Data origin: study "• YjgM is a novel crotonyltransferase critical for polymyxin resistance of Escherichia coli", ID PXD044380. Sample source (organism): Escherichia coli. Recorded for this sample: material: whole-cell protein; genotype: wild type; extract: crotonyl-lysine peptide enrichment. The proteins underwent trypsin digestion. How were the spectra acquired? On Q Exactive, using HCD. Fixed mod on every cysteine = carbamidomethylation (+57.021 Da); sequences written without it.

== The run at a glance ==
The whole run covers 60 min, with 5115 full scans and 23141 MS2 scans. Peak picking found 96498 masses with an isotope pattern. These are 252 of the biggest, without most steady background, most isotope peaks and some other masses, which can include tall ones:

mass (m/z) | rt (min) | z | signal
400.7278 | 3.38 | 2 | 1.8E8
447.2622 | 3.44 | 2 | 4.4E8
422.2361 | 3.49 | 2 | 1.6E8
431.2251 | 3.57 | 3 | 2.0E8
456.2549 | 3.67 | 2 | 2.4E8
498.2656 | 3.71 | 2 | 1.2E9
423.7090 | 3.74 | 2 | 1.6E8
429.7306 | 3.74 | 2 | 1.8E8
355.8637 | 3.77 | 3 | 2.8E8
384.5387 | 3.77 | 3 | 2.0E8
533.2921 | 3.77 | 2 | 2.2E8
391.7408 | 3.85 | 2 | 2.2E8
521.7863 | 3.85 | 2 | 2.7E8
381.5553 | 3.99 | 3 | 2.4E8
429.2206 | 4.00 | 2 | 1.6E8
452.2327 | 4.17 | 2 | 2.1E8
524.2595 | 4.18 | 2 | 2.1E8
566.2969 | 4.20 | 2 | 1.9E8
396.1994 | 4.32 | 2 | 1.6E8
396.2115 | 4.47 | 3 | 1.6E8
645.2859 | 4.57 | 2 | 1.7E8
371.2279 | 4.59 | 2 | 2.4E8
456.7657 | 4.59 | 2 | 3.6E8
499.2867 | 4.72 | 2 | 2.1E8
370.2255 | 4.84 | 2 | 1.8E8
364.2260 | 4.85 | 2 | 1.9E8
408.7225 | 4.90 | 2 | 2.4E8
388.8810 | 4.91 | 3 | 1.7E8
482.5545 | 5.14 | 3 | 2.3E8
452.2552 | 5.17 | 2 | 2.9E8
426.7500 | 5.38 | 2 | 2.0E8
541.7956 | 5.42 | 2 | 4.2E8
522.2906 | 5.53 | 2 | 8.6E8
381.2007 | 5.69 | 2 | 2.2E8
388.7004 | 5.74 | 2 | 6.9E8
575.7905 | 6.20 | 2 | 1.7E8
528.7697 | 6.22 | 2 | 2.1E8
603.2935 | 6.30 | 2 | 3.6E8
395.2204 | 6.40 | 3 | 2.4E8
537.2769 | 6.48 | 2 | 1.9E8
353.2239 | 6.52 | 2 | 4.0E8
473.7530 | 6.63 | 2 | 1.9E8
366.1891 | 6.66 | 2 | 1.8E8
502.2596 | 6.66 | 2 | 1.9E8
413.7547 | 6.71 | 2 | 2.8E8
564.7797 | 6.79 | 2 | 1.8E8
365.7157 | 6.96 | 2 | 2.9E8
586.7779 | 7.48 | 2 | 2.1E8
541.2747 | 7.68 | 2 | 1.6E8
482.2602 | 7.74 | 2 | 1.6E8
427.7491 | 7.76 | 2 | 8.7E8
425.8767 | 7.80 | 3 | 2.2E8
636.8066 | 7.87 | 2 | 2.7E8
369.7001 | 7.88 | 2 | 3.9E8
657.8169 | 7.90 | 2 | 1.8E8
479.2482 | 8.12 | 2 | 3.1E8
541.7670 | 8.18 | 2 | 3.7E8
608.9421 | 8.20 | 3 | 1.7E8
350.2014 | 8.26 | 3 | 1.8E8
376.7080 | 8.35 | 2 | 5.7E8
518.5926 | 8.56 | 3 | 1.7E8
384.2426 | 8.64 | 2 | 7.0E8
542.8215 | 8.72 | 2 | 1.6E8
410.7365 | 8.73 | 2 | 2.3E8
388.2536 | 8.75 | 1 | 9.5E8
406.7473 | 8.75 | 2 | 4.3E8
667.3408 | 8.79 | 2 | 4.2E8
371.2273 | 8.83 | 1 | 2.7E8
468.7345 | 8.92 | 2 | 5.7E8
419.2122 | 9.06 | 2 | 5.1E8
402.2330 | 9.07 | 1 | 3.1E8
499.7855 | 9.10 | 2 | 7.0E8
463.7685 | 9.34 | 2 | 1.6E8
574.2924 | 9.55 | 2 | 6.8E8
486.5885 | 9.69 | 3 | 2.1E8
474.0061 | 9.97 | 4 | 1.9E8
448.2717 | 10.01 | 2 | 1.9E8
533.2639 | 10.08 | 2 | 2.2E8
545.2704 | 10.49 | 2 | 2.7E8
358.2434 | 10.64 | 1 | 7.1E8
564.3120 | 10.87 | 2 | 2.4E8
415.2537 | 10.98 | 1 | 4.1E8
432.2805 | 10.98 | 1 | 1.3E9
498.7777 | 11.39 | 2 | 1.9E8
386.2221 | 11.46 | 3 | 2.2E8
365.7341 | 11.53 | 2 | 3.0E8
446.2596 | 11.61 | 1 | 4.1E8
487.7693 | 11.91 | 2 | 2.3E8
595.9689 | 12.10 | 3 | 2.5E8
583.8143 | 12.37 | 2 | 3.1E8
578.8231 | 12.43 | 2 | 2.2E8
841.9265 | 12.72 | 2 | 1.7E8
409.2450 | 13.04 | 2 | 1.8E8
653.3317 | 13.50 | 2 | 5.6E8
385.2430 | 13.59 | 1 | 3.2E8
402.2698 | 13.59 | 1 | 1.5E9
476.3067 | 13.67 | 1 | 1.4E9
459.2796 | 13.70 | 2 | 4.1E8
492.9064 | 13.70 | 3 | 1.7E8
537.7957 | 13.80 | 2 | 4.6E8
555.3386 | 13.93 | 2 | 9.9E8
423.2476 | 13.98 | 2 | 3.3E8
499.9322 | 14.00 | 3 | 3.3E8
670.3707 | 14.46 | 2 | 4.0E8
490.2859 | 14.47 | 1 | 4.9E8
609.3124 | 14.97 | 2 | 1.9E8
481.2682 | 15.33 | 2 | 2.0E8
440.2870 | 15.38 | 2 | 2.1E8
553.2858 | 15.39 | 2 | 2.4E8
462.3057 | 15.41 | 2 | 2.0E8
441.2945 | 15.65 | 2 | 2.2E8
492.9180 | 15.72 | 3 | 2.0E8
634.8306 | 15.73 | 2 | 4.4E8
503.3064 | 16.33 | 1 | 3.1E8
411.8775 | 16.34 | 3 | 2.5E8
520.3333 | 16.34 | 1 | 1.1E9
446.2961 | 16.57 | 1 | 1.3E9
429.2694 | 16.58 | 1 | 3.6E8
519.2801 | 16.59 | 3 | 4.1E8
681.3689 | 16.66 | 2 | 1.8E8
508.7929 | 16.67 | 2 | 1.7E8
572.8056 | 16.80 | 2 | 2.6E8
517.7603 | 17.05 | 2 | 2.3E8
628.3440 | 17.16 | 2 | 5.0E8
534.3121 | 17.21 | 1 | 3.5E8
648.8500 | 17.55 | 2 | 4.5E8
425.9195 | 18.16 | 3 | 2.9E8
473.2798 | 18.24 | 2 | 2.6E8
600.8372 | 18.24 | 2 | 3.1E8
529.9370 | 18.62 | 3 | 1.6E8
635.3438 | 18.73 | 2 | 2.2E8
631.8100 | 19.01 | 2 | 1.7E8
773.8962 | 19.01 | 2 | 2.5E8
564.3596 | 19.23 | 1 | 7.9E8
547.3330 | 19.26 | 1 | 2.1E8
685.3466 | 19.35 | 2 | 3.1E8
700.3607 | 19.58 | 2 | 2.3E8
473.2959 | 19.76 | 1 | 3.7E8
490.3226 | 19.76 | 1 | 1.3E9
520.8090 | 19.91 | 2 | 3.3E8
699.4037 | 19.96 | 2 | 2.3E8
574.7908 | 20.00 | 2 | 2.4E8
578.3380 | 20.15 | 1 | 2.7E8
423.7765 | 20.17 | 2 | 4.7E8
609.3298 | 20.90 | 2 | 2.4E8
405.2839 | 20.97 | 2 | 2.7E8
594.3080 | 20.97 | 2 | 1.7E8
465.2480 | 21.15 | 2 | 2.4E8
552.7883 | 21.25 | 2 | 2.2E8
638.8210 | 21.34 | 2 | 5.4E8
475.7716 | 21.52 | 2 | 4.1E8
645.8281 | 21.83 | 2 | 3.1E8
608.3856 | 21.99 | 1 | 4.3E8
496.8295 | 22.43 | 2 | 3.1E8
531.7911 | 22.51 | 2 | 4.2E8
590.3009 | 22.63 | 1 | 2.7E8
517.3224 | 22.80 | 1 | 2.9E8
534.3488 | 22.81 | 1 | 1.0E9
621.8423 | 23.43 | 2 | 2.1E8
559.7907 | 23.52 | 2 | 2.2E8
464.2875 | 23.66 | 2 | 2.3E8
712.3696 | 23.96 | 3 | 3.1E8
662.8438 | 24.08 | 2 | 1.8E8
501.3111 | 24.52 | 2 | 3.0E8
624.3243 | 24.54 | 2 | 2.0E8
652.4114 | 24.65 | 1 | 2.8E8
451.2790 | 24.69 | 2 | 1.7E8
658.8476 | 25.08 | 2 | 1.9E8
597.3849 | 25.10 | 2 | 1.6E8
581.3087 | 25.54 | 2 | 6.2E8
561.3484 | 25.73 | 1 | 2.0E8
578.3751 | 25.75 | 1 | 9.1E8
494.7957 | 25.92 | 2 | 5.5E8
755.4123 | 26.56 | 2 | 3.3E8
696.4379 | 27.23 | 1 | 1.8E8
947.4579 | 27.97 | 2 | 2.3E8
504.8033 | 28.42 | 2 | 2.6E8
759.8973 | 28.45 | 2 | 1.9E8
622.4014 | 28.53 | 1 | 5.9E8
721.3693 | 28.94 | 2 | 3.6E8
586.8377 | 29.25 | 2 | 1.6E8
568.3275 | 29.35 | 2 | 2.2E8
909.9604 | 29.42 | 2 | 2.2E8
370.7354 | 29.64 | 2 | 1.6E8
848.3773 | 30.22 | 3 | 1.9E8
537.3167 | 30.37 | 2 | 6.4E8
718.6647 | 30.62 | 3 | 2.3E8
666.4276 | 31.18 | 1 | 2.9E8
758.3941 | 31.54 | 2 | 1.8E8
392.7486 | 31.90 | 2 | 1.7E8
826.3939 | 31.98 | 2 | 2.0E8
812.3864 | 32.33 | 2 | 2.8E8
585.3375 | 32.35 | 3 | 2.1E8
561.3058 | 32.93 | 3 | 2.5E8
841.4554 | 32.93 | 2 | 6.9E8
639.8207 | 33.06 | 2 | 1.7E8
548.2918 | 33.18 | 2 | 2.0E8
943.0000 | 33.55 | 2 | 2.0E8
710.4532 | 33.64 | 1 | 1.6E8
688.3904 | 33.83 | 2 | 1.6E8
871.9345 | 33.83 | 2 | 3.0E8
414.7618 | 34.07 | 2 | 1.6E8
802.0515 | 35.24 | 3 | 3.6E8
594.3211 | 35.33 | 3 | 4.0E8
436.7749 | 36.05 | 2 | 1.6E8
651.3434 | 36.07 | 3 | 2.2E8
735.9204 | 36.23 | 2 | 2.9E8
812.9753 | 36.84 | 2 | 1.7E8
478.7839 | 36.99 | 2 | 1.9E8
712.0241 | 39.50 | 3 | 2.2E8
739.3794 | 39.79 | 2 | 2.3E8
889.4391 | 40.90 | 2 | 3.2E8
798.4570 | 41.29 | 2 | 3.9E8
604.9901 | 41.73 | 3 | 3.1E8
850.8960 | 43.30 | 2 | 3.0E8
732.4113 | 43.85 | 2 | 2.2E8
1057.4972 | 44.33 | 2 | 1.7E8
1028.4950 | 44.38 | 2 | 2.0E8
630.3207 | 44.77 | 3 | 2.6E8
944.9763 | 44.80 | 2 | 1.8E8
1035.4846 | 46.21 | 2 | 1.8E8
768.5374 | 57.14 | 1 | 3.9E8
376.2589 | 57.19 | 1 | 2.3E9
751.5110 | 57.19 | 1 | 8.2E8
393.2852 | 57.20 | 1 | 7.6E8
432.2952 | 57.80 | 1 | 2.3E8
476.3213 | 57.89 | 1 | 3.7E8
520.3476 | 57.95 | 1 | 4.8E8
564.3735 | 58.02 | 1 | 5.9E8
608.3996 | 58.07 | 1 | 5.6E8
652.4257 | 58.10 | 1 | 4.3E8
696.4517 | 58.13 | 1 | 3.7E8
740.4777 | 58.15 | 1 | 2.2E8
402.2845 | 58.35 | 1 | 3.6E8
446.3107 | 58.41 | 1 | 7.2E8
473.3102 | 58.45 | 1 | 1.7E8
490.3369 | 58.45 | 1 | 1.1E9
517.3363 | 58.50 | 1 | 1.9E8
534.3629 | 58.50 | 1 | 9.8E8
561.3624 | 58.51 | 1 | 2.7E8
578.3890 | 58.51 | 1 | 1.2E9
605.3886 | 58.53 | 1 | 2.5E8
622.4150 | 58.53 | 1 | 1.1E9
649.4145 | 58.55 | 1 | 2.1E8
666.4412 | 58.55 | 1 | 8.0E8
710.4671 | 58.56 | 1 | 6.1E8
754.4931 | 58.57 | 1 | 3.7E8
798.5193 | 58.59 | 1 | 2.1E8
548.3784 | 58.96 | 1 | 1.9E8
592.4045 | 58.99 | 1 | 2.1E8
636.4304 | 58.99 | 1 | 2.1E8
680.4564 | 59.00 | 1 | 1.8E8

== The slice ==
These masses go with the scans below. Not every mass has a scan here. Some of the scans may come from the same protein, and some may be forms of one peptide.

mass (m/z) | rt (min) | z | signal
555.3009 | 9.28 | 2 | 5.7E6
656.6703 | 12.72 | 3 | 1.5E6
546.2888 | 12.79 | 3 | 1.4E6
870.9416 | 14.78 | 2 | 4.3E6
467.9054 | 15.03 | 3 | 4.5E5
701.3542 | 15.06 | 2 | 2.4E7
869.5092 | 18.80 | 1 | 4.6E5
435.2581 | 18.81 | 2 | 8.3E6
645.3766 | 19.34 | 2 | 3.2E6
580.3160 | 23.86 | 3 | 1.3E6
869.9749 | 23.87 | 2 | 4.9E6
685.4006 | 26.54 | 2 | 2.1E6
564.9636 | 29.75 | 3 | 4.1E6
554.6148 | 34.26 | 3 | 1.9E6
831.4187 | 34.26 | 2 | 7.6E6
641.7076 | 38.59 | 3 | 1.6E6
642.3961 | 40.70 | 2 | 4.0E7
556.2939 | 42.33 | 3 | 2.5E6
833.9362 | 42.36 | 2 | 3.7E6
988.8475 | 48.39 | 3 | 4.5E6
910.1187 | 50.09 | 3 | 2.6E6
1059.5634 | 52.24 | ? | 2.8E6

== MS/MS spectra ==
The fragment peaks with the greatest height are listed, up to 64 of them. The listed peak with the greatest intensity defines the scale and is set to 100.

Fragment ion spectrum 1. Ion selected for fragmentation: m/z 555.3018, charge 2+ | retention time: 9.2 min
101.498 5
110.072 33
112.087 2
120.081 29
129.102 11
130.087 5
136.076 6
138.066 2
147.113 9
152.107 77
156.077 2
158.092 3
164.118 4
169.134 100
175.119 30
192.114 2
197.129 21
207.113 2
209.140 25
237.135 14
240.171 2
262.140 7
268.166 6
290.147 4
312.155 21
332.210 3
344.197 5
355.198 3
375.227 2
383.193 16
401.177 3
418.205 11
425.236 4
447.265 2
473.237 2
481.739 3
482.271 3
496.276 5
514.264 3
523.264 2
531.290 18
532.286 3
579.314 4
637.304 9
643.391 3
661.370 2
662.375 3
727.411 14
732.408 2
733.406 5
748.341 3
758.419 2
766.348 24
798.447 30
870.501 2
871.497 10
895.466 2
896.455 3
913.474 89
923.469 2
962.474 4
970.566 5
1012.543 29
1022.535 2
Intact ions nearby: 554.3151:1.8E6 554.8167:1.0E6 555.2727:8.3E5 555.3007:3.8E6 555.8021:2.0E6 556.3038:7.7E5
Fragment ions: 175.119 y1 +R, 290.147 y2 +D, 418.205 y3 +Q, 531.290 y4 +I, 727.411 y5 +K(cr), 798.447 y6 +A, 913.474 y7 +D, 1012.543 y8 +V, 197.129 b2 +PV, 312.155 b3 +D, 383.193 b4 +A, 579.314 b5 +K(cr), 158.092 y1-NH3, 401.177 y3-NH3, 514.264 y4-NH3, 895.466 y7-H2O, 896.455 y7-NH3, 169.134 a2, 355.198 a4, 240.171 int AK(cr)-CO, 268.166 int AK(cr), 496.276 int DAK(cr)I, 112.087 Imm-R-NH3
ID: PVDAK(cr)IQDR
Est. probability: 90%
Other candidates: none

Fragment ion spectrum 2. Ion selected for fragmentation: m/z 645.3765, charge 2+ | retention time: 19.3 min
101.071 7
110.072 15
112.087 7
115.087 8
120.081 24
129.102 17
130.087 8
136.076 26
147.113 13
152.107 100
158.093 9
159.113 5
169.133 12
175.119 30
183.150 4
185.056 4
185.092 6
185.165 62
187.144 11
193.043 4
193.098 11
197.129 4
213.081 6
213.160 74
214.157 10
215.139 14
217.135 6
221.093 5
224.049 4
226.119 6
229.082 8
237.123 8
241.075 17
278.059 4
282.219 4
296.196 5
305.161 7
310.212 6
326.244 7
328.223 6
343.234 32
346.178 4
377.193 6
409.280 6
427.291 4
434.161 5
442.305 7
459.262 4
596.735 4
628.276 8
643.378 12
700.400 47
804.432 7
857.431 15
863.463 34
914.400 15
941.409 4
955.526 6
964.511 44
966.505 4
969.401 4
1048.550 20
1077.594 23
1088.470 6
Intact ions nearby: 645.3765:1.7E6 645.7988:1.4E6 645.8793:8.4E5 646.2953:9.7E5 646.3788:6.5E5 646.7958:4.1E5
Fragment ions: 147.113 y1 +K, 343.234 y2 +K(cr), 442.305 y3 +V, 643.378 y6 +GGS, 700.400 y7 +G, 863.463 y8 +Y, 964.511 y9 +T, 1077.594 y10 +I, 213.160 b2 +VL, 326.244 b3 +I, 427.291 b4 +T, 129.102 y1-H2O, 130.087 y1-NH3, 409.280 b4-H2O, 185.165 a2, 187.144 int IT-CO, 193.098 int YG-CO, 197.129 int IT-H2O, 215.139 int IT, 221.093 int YG, 296.196 int VK(cr), 310.212 int LIT-H2O, 328.223 int LIT, 136.076 Imm-Y
ID: VLITYGGGSVK(cr)K
Est. probability: 99%
Other candidates: none

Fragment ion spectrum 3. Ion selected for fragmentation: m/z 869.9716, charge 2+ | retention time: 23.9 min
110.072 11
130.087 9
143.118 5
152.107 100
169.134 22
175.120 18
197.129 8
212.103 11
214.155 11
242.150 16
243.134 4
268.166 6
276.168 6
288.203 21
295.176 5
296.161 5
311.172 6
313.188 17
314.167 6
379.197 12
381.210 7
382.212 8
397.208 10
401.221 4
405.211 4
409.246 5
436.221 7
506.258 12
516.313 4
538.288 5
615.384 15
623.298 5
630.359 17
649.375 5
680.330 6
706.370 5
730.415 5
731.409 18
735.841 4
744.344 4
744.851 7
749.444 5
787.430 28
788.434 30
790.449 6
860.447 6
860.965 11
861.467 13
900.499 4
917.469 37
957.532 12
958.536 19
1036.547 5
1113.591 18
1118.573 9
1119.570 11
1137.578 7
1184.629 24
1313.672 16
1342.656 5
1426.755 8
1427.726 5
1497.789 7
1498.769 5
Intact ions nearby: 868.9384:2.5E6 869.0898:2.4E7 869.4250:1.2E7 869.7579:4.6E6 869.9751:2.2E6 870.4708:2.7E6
Fragment ions: 175.120 y1 +R, 276.168 y2 +T, 630.359 y6, 731.409 y7 +T, 860.447 y8 +E, 917.469 y9 +G, 1113.591 y10 +K(cr), 1184.629 y11 +A, 1313.672 y12 +E, 1426.755 y13 +L, 1497.789 y14 +A, 242.150 b2 +QL, 313.188 b3 +A, 295.176 b3-H2O, 296.161 b3-NH3, 409.246 b4-NH3, 538.288 b5-NH3, 214.155 a2, 860.965 precursor-H2O²⁺, 379.197 int EAK(cr)-H2O, 397.208 int EAK(cr), 861.467 precursor-H2O²⁺ 13C
ID: QLALEAK(cr)GETPSAVTR
Est. probability: 99%
Other candidates: none

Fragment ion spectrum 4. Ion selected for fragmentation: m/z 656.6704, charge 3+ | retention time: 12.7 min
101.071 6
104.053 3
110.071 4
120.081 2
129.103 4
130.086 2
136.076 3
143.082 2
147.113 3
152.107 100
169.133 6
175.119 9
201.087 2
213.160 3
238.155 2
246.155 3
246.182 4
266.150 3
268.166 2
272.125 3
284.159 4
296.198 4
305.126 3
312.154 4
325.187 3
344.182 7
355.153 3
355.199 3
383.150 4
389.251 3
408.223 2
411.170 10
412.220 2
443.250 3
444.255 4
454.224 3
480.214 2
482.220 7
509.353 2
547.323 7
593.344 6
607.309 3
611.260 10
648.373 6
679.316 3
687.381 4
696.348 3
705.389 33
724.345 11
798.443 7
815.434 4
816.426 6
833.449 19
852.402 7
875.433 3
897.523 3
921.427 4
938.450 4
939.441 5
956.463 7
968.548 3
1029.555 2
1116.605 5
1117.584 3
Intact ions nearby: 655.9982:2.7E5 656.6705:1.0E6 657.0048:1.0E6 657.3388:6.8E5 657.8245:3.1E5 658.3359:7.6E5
Fragment ions: 175.119 y1 +R, 389.251 y3 +TI, 547.323 y5 +GT, 648.373 y6 +T, 705.389 y7 +G, 833.449 y8 +Q, 1116.605 y10 +SK(cr), 383.150 b4, 482.220 b5 +V, 611.260 b6 +E, 724.345 b7 +I, 852.402 b8 +Q, 939.441 b9 +S, 687.381 y7-H2O, 815.434 y8-H2O, 816.426 y8-NH3, 408.223 y8-H2O²⁺, 921.427 b9-H2O, 355.153 a4, 454.224 a5, 696.348 a7, 412.220 int QSK(cr), 101.071 Imm-Q, 104.053 Imm-M, 110.071 Imm-H
ID: MGGHVEIQSK(cr)QGTGTTIR
Est. probability: 99%
Other candidates: none

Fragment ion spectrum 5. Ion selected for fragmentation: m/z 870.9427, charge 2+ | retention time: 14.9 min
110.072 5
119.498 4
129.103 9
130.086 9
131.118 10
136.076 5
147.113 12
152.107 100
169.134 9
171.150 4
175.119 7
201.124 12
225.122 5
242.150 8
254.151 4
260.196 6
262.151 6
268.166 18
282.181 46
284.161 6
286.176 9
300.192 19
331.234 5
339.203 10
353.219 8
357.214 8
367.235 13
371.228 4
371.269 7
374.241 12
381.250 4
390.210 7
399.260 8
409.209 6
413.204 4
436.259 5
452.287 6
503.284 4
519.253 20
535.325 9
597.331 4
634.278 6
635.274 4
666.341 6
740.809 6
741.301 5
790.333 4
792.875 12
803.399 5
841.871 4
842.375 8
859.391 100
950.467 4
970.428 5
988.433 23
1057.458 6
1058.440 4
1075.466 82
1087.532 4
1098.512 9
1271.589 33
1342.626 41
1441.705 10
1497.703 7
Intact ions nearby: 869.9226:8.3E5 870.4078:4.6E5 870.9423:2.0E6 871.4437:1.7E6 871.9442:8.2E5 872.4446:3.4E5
Fragment ions: 175.119 y1 +R, 262.151 y2 +S, 390.210 y3 +Q, 519.253 y4 +E, 634.278 y5 +D, 859.391 y7 +PQ, 988.433 y8 +E, 1075.466 y9 +S, 1271.589 y10 +K(cr), 1342.626 y11 +A, 1441.705 y12 +V, 201.124 b2 +LS, 300.192 b3 +V, 399.260 b4 +V, 970.428 y8-H2O, 1057.458 y9-H2O, 1058.440 y9-NH3, 282.181 b3-H2O, 381.250 b4-H2O, 452.287 b5-H2O, 371.269 a4, 268.166 int AK(cr), 284.161 int K(cr)S, 286.176 int SVV, 357.214 int SVVA, 367.235 int VAK(cr), 413.204 int K(cr)SE
ID: LSVVAK(cr)SEPQDEQSR
Est. probability: 99%
Other candidates: none

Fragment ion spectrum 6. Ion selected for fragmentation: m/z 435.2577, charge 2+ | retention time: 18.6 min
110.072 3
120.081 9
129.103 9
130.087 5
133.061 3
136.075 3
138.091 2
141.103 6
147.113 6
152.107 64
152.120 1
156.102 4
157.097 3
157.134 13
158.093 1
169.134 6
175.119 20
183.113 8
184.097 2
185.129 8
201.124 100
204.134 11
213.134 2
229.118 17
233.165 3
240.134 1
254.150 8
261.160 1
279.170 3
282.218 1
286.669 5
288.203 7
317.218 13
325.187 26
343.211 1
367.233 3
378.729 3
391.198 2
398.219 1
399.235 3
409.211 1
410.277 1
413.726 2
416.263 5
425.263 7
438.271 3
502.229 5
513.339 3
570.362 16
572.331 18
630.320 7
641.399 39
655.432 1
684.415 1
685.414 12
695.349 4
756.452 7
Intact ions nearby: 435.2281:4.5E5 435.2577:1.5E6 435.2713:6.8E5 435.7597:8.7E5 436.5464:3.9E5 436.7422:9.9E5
Fragment ions: 147.113 y1 +K, 204.134 y2 +G, 317.218 y3 +L, 513.339 y4 +K(cr), 570.362 y5 +G, 641.399 y6 +A, 229.118 b2 +DL, 129.103 y1-H2O, 130.087 y1-NH3, 201.124 a2, 157.134 int LA-CO, 185.129 int LA, 254.150 int GK(cr), 325.187 int AGK(cr), 367.233 int GK(cr)L, 438.271 int LAGK(cr)
ID: DLAGK(cr)LGK
Est. probability: 99%
Other candidates: none

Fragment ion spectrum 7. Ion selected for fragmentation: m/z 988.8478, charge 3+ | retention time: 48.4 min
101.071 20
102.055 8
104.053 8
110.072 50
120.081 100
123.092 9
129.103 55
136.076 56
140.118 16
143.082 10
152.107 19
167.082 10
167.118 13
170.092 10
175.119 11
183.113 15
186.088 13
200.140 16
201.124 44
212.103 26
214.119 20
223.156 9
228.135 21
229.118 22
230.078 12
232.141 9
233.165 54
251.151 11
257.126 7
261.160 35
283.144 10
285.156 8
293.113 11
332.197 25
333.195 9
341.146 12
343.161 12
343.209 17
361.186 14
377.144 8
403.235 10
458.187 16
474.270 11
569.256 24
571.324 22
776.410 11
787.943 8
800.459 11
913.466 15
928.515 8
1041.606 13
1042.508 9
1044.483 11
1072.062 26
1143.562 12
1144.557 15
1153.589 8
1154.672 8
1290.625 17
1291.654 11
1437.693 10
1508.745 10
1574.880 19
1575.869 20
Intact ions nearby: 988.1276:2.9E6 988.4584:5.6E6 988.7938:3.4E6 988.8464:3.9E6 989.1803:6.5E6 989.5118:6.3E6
Fragment ions: 800.459 y7, 928.515 y8 +Q, 1041.606 y9 +L, 1154.672 y10 +I, 1574.880 y13 +PWH, 787.943 y13²⁺, 1072.062 y18²⁺, 1153.589 y19²⁺ +Y, 261.160 b2 +FI, 332.197 b3 +A, 403.235 b4 +A, 474.270 b5 +A, 129.103 y1-H2O, 1144.557 b11-H2O, 233.165 a2, 214.119 int AAA, 257.126 int AAN, 285.156 int AAAA, 341.146 int PEN, 569.256 int PENID, 101.071 Imm-Q, 102.055 Imm-E, 110.072 Imm-H, 120.081 Imm-F, 136.076 Imm-Y
ID: FIAAAANYPENIDPWHILQTGGK(cr)EIK
Est. probability: 85%
Other candidates: none
Looks chimeric with: DLNDFATVNATYEAFFTEHNATFPAR (3+, m/z 988.13): 175.119 y1, 229.118 b2, 343.161 b3, 343.209 y3, 458.187 b4, 776.410 y7, 913.466 y8, 1042.508 y9, 1143.562 y10, 1290.625 y11, 1437.693 y12

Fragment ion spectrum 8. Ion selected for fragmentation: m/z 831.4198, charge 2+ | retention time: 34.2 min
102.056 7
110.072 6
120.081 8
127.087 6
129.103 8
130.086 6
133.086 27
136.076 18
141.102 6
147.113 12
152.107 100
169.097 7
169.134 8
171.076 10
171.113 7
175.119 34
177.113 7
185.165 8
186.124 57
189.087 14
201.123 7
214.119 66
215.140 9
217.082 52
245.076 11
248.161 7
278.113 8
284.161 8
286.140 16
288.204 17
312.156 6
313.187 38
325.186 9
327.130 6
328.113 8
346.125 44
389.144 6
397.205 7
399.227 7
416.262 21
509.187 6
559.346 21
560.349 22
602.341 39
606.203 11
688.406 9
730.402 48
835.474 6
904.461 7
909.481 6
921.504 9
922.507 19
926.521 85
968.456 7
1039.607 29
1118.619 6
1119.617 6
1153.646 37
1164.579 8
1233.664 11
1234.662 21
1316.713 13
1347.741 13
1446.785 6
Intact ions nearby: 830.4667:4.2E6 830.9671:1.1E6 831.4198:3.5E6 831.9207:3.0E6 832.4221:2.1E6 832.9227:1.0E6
Fragment ions: 175.119 y1 +R, 288.204 y2 +L, 416.262 y3 +Q, 602.341 y4 +W, 730.402 y5 +Q, 926.521 y6 +K(cr), 1039.607 y7 +I, 1153.646 y8 +N, 1316.713 y9 +Y, 217.082 b2 +TD, 346.125 b3 +E, 509.187 b4 +Y, 328.113 b3-H2O, 606.203 b5-NH3, 189.087 a2, 245.076 int DE, 278.113 int YN, 325.186 int K(cr)Q, 102.056 Imm-E, 136.076 Imm-Y
ID: TDEYNIK(cr)QWQLR
Est. probability: 99%
Other candidates: none

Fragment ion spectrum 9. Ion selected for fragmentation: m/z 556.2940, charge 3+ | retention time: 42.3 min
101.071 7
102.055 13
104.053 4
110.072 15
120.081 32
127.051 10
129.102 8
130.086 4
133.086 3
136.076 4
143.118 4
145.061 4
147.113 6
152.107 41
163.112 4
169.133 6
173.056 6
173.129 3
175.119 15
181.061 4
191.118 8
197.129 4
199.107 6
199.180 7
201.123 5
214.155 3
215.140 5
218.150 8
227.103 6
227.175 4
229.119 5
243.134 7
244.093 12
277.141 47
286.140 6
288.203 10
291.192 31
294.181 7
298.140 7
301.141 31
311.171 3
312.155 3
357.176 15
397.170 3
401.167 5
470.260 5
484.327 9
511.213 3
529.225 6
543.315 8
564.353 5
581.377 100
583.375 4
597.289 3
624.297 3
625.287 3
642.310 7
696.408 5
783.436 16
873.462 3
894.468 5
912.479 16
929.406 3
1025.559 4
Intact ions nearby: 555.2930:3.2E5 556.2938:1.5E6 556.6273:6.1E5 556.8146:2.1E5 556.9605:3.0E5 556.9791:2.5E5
Fragment ions: 175.119 y1 +R, 288.203 y2 +L, 484.327 y3 +K(cr), 581.377 y4 +P, 291.192 y4²⁺, 696.408 y5 +D, 783.436 y6 +S, 912.479 y7 +E, 1025.559 y8 +I, 173.056 b2 +GD, 286.140 b3 +L, 401.167 b4 +D, 529.225 b5 +Q, 642.310 b6 +L, 564.353 y4-NH3, 894.468 y7-H2O, 511.213 b5-H2O, 624.297 b6-H2O, 625.287 b6-NH3, 145.061 a2, 357.176 int LDQ, 470.260 int LDQL, 101.071 Imm-Q, 102.055 Imm-E
ID: GDLDQLIESDPK(cr)LR
Est. probability: 99%
Other candidates: none

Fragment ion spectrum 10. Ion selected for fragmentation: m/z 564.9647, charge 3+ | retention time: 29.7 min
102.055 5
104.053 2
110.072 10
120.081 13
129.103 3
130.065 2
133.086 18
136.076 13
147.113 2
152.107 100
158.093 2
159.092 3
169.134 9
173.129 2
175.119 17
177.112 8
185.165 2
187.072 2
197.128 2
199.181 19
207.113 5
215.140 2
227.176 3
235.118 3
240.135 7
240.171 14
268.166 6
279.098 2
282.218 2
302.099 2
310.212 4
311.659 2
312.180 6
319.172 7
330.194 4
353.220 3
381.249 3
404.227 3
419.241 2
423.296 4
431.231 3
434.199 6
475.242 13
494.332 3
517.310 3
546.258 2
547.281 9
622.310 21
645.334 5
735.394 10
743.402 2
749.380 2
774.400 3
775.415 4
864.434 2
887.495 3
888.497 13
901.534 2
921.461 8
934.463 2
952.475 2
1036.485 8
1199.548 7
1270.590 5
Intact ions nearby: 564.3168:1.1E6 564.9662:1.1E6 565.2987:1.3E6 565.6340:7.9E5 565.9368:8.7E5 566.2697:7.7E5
Fragment ions: 175.119 y1 +R, 312.180 y2 +H, 475.242 y3 +Y, 622.310 y4 +F, 311.659 y4²⁺, 735.394 y5 +I, 864.434 y6 +E, 921.461 y7 +G, 1036.485 y8 +D, 1199.548 y9 +Y, 1270.590 y10 +A, 227.176 b2 +II, 423.296 b3 +K(cr), 494.332 b4 +A, 158.093 y1-NH3, 199.181 a2, 302.099 int DGE, 381.249 int IK(cr)A, 431.231 int K(cr)AY, 546.258 int K(cr)AYD, 102.055 Imm-E, 110.072 Imm-H, 120.081 Imm-F, 136.076 Imm-Y
ID: IIK(cr)AYDGEIFYHR
Est. probability: 99%
Other candidates: none

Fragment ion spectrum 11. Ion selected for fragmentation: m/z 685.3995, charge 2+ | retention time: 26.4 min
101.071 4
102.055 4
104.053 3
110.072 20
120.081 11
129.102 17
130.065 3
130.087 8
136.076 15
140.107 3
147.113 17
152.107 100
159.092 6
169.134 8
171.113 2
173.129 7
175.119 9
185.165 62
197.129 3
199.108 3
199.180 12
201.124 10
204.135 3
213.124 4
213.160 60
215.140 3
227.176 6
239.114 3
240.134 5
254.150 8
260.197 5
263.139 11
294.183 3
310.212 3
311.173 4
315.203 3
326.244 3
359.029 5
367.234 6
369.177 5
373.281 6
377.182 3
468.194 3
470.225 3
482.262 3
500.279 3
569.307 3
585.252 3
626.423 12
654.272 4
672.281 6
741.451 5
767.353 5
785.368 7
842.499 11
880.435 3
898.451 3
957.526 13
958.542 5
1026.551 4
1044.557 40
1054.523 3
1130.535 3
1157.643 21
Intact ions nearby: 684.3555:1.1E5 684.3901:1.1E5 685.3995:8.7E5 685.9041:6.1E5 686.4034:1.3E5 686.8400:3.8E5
Fragment ions: 147.113 y1 +K, 260.197 y2 +I, 373.281 y3 +I, 626.423 y5 +GK(cr), 741.451 y6 +D, 842.499 y7 +T, 957.526 y8 +D, 1044.557 y9 +S, 1157.643 y10 +I, 213.160 b2 +VL, 326.244 b3 +I, 129.102 y1-H2O, 130.087 y1-NH3, 1026.551 y9-H2O, 185.165 a2, 173.129 int IS-CO, 199.180 int LI-CO, 201.124 int IS, 227.176 int LI, 254.150 int GK(cr), 310.212 int K(cr)I, 367.234 int GK(cr)I, 369.177 int DGK(cr), 470.225 int TDGK(cr), 482.262 int DGK(cr)I
ID: VLISDTDGK(cr)IIK
Est. probability: 90%
Other candidates: none

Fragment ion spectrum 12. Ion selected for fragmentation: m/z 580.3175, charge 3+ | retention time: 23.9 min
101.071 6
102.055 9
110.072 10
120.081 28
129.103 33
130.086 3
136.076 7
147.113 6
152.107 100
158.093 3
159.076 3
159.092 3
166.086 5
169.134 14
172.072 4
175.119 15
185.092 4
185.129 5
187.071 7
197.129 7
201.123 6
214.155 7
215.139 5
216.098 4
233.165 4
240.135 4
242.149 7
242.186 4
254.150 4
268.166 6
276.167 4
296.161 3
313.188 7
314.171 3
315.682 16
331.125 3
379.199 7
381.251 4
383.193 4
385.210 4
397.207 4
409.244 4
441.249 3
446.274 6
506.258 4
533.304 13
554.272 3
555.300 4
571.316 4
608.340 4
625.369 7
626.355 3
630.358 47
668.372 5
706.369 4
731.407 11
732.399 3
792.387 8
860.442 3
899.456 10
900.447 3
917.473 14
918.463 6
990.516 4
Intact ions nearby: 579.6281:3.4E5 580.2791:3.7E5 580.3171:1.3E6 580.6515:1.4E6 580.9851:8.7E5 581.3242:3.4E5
The same neutral mass as scan 3, at another charge and at about the same time. Shared peaks include scan 3's b2, b3, y1, y2, y6, y7, y8 and y9.
Fragment ions: 175.119 y1 +R, 276.167 y2 +T, 446.274 y4 +AV, 533.304 y5 +S, 630.358 y6 +P, 315.682 y6²⁺, 731.407 y7 +T, 860.442 y8 +E, 917.473 y9 +G, 242.149 b2 +QL, 313.188 b3 +A, 626.355 b6 +LEA, 555.300 b10²⁺, 732.399 b14²⁺, 158.093 y1-NH3, 899.456 y9-H2O, 900.447 y9-NH3, 296.161 b3-NH3, 409.244 b4-NH3, 608.340 b6-H2O, 990.516 b9-H2O, 101.071 a1, 214.155 a2, 314.171 int ALE, 379.199 int EAK(cr)-H2O, 383.193 int K(cr)GE, 385.210 int ALEA, 397.207 int EAK(cr), 102.055 Imm-E
ID: QLALEAK(cr)GETPSAVTR
Est. probability: 99%
Other candidates: none

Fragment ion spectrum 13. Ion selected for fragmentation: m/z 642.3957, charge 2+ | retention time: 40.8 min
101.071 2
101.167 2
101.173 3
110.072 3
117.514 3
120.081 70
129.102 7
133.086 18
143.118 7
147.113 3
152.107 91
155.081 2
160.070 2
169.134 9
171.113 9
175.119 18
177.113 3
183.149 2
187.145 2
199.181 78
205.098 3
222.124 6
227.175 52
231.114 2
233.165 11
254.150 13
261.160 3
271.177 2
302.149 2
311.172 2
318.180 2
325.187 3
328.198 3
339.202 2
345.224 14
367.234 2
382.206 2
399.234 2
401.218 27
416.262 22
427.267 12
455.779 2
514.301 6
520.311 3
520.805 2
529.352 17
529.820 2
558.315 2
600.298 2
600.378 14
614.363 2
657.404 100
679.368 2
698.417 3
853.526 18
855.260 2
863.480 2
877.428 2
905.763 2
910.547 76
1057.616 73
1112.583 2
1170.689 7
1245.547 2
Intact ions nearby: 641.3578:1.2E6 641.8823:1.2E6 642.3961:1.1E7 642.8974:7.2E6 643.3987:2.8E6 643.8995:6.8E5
Fragment ions: 175.119 y1 +R, 345.224 y3 +GL, 416.262 y4 +A, 600.378 y6 +AI, 657.404 y7 +G, 853.526 y8 +K(cr), 427.267 y8²⁺, 910.547 y9 +G, 455.779 y9²⁺, 1057.616 y10 +F, 227.175 b2 +IL, 271.177 y2-NH3, 328.198 y3-NH3, 399.234 y4-NH3, 199.181 a2, 143.118 int GL-CO, 171.113 int GL, 205.098 int FG, 233.165 int LF-CO, 254.150 int GK(cr), 261.160 int LF, 311.172 int GK(cr)G, 318.180 int LFG, 325.187 int K(cr)GA, 382.206 int GK(cr)GA, 401.218 int FGK(cr), 514.301 int LFGK(cr), 120.081 Imm-F
ID: ILFGK(cr)GAIAGLR
Est. probability: 99%
Other candidates: none

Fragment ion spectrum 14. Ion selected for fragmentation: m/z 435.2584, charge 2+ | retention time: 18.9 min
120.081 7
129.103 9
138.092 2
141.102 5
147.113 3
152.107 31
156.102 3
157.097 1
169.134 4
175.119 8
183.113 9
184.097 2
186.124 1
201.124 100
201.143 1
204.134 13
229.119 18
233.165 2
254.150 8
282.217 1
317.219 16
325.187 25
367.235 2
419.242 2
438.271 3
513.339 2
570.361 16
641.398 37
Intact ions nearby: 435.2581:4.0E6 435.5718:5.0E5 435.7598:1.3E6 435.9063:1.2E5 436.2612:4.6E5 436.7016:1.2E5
Same precursor as scan 6 and at about the same time. Shared peaks include scan 6's b2, y1, y2, y3, y4, y5 and y6.
Fragment ions: 147.113 y1 +K, 204.134 y2 +G, 317.219 y3 +L, 513.339 y4 +K(cr), 570.361 y5 +G, 641.398 y6 +A, 229.119 b2 +DL, 129.103 y1-H2O, 186.124 y2-H2O, 201.124 a2, 254.150 int GK(cr), 325.187 int AGK(cr), 367.235 int GK(cr)L, 438.271 int LAGK(cr)
ID: DLAGK(cr)LGK
Est. probability: 99%
Other candidates: none

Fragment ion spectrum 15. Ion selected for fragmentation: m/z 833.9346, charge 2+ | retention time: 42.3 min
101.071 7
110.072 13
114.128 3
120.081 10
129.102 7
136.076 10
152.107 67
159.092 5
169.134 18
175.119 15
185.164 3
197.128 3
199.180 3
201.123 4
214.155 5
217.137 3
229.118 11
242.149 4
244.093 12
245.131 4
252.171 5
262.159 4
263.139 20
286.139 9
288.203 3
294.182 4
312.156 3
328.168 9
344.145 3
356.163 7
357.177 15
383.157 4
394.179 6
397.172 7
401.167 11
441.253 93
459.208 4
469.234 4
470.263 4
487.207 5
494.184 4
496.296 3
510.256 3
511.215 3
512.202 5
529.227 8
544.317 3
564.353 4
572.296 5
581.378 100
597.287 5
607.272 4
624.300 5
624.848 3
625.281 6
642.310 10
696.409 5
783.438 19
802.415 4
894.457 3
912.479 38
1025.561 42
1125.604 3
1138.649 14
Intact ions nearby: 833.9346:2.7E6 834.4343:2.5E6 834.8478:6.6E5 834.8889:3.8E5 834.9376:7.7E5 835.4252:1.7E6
Same neutral mass as scan 9, in a different charge state and at about the same time. The peaks in common include scan 9's b6, y1, y2, y4, y5, y6, y7 and y8.
Fragment ions: 175.119 y1 +R, 288.203 y2 +L, 581.378 y4 +PK(cr), 696.409 y5 +D, 783.438 y6 +S, 912.479 y7 +E, 1025.561 y8 +I, 1138.649 y9 +L, 286.139 b3 +GDL, 401.167 b4 +D, 529.227 b5 +Q, 642.310 b6 +L, 564.353 y4-NH3, 624.848 y10-H2O²⁺, 383.157 b4-H2O, 511.215 b5-H2O, 512.202 b5-NH3, 624.300 b6-H2O, 625.281 b6-NH3, 201.123 int DL-CO, 214.155 int QL-CO, 229.118 int DL, 242.149 int QL, 244.093 int DQ, 294.182 int PK(cr), 344.145 int DLD, 357.177 int LDQ, 470.263 int LDQL, 101.071 Imm-Q
ID: GDLDQLIESDPK(cr)LR
Est. probability: 99%
Other candidates: none

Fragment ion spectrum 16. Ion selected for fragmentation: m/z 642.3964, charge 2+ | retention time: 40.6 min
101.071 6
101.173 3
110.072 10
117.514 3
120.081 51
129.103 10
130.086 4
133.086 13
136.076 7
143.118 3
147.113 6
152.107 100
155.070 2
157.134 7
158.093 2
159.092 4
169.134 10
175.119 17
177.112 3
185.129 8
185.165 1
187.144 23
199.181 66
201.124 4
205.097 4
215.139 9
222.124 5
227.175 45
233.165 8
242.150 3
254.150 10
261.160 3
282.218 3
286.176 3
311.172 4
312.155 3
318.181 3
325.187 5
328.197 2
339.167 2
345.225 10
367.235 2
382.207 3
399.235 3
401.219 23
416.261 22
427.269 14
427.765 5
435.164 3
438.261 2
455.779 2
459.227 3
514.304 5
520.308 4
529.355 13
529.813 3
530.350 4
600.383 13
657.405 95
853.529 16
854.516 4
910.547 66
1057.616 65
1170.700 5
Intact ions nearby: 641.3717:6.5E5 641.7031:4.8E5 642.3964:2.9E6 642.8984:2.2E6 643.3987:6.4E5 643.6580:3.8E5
Same precursor as scan 13 and at about the same time. Shared peaks include scan 13's y4, y6, y7, y8, y8²⁺, y9, y9²⁺ and y10.
Fragment ions: 175.119 y1 +R, 345.225 y3 +GL, 416.261 y4 +A, 600.383 y6 +AI, 657.405 y7 +G, 853.529 y8 +K(cr), 427.269 y8²⁺, 910.547 y9 +G, 455.779 y9²⁺, 1057.616 y10 +F, 1170.700 y11 +L, 227.175 b2 +IL, 158.093 y1-NH3, 328.197 y3-NH3, 399.235 y4-NH3, 199.181 a2, 157.134 int AI-CO, 185.129 int AI, 205.097 int FG, 233.165 int LF-CO, 242.150 int GAI, 254.150 int GK(cr), 261.160 int LF, 311.172 int GK(cr)G, 318.181 int LFG, 325.187 int K(cr)GA, 382.207 int GK(cr)GA, 401.219 int FGK(cr), 514.304 int LFGK(cr), 120.081 Imm-F
ID: ILFGK(cr)GAIAGLR
Est. probability: 99%
Other candidates: none

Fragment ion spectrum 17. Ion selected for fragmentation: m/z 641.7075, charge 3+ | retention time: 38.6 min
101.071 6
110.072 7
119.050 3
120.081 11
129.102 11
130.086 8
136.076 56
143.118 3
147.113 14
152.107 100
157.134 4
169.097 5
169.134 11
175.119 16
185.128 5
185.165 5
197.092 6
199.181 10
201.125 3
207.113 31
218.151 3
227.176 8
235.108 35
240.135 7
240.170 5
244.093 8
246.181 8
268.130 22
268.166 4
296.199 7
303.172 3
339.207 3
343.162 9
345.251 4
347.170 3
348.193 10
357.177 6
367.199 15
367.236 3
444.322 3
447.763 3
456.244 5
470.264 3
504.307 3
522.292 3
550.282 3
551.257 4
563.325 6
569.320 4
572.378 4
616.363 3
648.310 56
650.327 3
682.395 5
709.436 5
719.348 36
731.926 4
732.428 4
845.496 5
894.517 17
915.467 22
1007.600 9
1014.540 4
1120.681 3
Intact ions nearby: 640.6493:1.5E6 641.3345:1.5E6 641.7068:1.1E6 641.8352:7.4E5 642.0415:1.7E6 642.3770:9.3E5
Fragment ions: 147.113 y1 +K, 246.181 y2 +V, 345.251 y3 +V, 444.322 y4 +V, 572.378 y5 +Q, 709.436 y6 +H, 894.517 y8 +GQ, 447.763 y8²⁺, 1007.600 y9 +I, 504.307 y9²⁺, 1120.681 y10 +L, 682.395 y12²⁺ +DQ, 731.926 y13²⁺ +V, 235.108 b2 +YA, 348.193 b3 +L, 129.102 y1-H2O, 130.086 y1-NH3, 616.363 y11-NH3²⁺, 207.113 a2, 343.162 int VDQ, 357.177 int DQL, 456.244 int LVDQ, 470.264 int DQLI, 101.071 Imm-Q, 110.072 Imm-H, 136.076 Imm-Y, 732.428 y13²⁺ 13C
ID: YALLVDQLIGQHQVVVK
Est. probability: 99%
Other candidates: none

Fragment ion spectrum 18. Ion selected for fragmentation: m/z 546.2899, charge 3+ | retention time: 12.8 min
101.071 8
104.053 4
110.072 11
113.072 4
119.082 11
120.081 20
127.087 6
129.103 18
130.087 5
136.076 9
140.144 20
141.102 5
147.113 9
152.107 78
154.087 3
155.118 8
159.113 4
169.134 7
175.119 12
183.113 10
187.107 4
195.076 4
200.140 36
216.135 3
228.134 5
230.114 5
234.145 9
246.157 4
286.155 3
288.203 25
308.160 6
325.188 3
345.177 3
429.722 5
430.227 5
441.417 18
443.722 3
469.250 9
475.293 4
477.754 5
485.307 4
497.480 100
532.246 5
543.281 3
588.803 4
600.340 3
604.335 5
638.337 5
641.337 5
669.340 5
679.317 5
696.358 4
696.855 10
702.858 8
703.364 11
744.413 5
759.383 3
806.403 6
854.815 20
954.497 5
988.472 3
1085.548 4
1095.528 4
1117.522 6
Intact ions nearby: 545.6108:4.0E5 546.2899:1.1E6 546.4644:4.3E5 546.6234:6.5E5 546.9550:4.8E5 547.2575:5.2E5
Fragment ions: 147.113 y1 +K, 234.145 y2 +S, 475.293 y4 +IQ, 604.335 y5 +E, 954.497 y9, 477.754 y9²⁺, 1085.548 y10 +M, 543.281 y10²⁺, 641.337 y11²⁺ +K(cr), 228.134 b2 +NI, 638.337 b11²⁺, 129.103 y1-H2O, 130.087 y1-NH3, 216.135 y2-H2O, 345.177 y3-NH3, 696.358 y12-H2O²⁺, 696.855 y12-NH3²⁺, 200.140 a2, 101.071 Imm-Q, 104.053 Imm-M, 110.072 Imm-H
ID: NIQK(cr)MGGHVEIQSK
Est. probability: 99%
Other candidates: none

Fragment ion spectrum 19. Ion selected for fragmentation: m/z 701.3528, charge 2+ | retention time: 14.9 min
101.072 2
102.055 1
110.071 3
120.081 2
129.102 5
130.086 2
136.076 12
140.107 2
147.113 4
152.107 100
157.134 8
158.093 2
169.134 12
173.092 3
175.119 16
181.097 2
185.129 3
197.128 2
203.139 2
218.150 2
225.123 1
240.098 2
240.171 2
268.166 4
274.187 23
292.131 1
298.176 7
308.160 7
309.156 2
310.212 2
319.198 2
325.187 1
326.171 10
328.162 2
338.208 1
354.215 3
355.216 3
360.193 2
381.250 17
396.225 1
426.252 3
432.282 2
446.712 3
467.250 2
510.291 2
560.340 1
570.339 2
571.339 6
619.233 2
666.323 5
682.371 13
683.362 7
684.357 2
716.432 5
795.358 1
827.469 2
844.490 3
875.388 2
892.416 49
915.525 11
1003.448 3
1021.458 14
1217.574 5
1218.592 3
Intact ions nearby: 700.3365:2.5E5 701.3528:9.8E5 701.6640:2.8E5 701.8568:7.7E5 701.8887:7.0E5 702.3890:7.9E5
Fragment ions: 175.119 y1 +R, 274.187 y2 +V, 666.323 y5 +NYD, 795.358 y6 +E, 892.416 y7 +P, 446.712 y7²⁺, 1021.458 y8 +E, 1217.574 y9 +K(cr), 185.129 b2 +AL, 381.250 b3 +K(cr), 510.291 b4 +E, 158.093 y1-NH3, 875.388 y7-NH3, 1003.448 y8-H2O, 157.134 a2, 619.233 int PENYD, 102.055 Imm-E, 136.076 Imm-Y
ID: ALK(cr)EPENYDVR
Est. probability: 99%
Other candidates: none

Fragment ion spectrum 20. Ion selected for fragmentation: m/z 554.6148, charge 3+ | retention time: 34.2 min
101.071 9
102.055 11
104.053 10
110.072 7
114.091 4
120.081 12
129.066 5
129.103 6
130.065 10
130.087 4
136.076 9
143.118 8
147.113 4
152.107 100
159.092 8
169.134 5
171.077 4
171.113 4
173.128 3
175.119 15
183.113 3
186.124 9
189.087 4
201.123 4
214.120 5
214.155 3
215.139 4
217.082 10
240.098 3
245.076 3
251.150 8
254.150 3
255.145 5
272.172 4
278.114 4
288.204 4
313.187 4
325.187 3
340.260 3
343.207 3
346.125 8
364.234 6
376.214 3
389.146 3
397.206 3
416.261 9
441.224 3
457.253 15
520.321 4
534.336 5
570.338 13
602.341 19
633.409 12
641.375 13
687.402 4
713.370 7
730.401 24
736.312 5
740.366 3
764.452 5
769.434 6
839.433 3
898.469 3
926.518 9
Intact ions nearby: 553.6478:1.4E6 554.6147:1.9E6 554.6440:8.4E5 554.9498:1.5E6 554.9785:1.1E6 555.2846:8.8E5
Same neutral mass as scan 8, at another charge and at about the same time. The peaks in common include scan 8's b2, b3, y1, y2, y3, y4, y5 and y6.
Fragment ions: 175.119 y1 +R, 288.204 y2 +L, 416.261 y3 +Q, 602.341 y4 +W, 730.401 y5 +Q, 926.518 y6 +K(cr), 217.082 b2 +TD, 346.125 b3 +E, 736.312 b6 +YNI, 713.370 y5-NH3, 189.087 a2, 101.071 Imm-Q, 102.055 Imm-E, 136.076 Imm-Y, 159.092 Imm-W
ID: TDEYNIK(cr)QWQLR
Est. probability: 99%
Other candidates: none

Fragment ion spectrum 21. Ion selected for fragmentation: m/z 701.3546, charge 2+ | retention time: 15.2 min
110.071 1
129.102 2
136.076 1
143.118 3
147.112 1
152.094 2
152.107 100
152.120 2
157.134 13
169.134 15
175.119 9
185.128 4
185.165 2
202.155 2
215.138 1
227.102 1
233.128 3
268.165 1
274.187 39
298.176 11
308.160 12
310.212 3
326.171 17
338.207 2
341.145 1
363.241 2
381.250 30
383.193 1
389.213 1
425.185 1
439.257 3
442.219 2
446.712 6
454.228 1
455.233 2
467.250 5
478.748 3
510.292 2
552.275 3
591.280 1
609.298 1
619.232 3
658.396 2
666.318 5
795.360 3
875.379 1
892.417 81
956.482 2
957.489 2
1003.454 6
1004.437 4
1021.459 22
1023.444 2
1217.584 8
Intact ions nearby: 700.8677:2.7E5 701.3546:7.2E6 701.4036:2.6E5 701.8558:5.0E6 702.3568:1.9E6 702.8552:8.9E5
Same precursor as scan 19 and at about the same time. The peaks in common include that scan's y1, y2, y5, y6, y7, y7²⁺, y8 and y9.
Fragment ions: 175.119 y1 +R, 274.187 y2 +V, 389.213 y3 +D, 552.275 y4 +Y, 666.318 y5 +N, 795.360 y6 +E, 892.417 y7 +P, 446.712 y7²⁺, 1021.459 y8 +E, 1217.584 y9 +K(cr), 609.298 y9²⁺, 185.128 b2 +AL, 381.250 b3 +K(cr), 510.292 b4 +E, 875.379 y7-NH3, 1003.454 y8-H2O, 1004.437 y8-NH3, 363.241 b3-H2O, 157.134 a2, 227.102 int EP, 298.176 int K(cr)E-CO, 308.160 int K(cr)E-H2O, 310.212 int LK(cr), 326.171 int K(cr)E, 341.145 int PEN, 439.257 int LK(cr)E, 619.232 int PENYD, 136.076 Imm-Y
ID: ALK(cr)EPENYDVR
Est. probability: 99%
Other candidates: none

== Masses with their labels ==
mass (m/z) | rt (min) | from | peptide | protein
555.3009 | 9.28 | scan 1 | PVDAK(cr)IQDR | yqhD
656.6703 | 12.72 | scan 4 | MGGHVEIQSK(cr)QGTGTTIR | cheA
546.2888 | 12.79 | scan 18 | NIQK(cr)MGGHVEIQSK | cheA
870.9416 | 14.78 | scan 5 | LSVVAK(cr)SEPQDEQSR | cheA
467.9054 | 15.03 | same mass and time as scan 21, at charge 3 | ALK(cr)EPENYDVR | yqhD
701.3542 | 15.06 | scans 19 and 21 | ALK(cr)EPENYDVR | yqhD
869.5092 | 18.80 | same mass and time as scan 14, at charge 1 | DLAGK(cr)LGK | cheA
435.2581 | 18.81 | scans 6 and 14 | DLAGK(cr)LGK | cheA
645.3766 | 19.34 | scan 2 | VLITYGGGSVK(cr)K | yqhD
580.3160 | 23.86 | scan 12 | QLALEAK(cr)GETPSAVTR | cheA
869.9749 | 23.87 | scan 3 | QLALEAK(cr)GETPSAVTR | cheA
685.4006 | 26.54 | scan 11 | VLISDTDGK(cr)IIK | rcnB
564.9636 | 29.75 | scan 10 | IIK(cr)AYDGEIFYHR | rcnB
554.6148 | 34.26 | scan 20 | TDEYNIK(cr)QWQLR | rcnB
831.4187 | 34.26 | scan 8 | TDEYNIK(cr)QWQLR | rcnB
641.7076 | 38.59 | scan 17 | YALLVDQLIGQHQVVVK | cheA
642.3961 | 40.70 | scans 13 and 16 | ILFGK(cr)GAIAGLR | yqhD
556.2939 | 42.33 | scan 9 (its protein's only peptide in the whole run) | GDLDQLIESDPK(cr)LR | motB (rests on one peptide)
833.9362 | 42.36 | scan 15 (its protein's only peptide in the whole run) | GDLDQLIESDPK(cr)LR | motB (rests on one peptide)
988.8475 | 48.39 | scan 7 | FIAAAANYPENIDPWHILQTGGK(cr)EIK | yqhD
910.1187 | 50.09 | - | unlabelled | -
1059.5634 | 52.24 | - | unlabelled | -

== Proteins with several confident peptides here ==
- Scans 1, 2, 7, 13, 16, 19 and 21: 5 peptides of NADPH-dependent aldehyde reductase YqhD (yqhD, Q46856). These scans cover residues 12-23, 32-43, 103-128, 207-215 and 231-241 of its 387 residues.
- Scans 3, 4, 5, 6, 12, 14, 17 and 18: 6 peptides of Chemotaxis protein CheA (cheA, P07363). These scans cover residues 125-155, 342-349, 481-502 and 592-608 of its 654 residues.
- Scans 8, 10, 11 and 20: 3 peptides of Nickel/cobalt homeostasis protein RcnB (rcnB, P64534). These scans cover residues 61-72 and 91-112 of its 112 residues.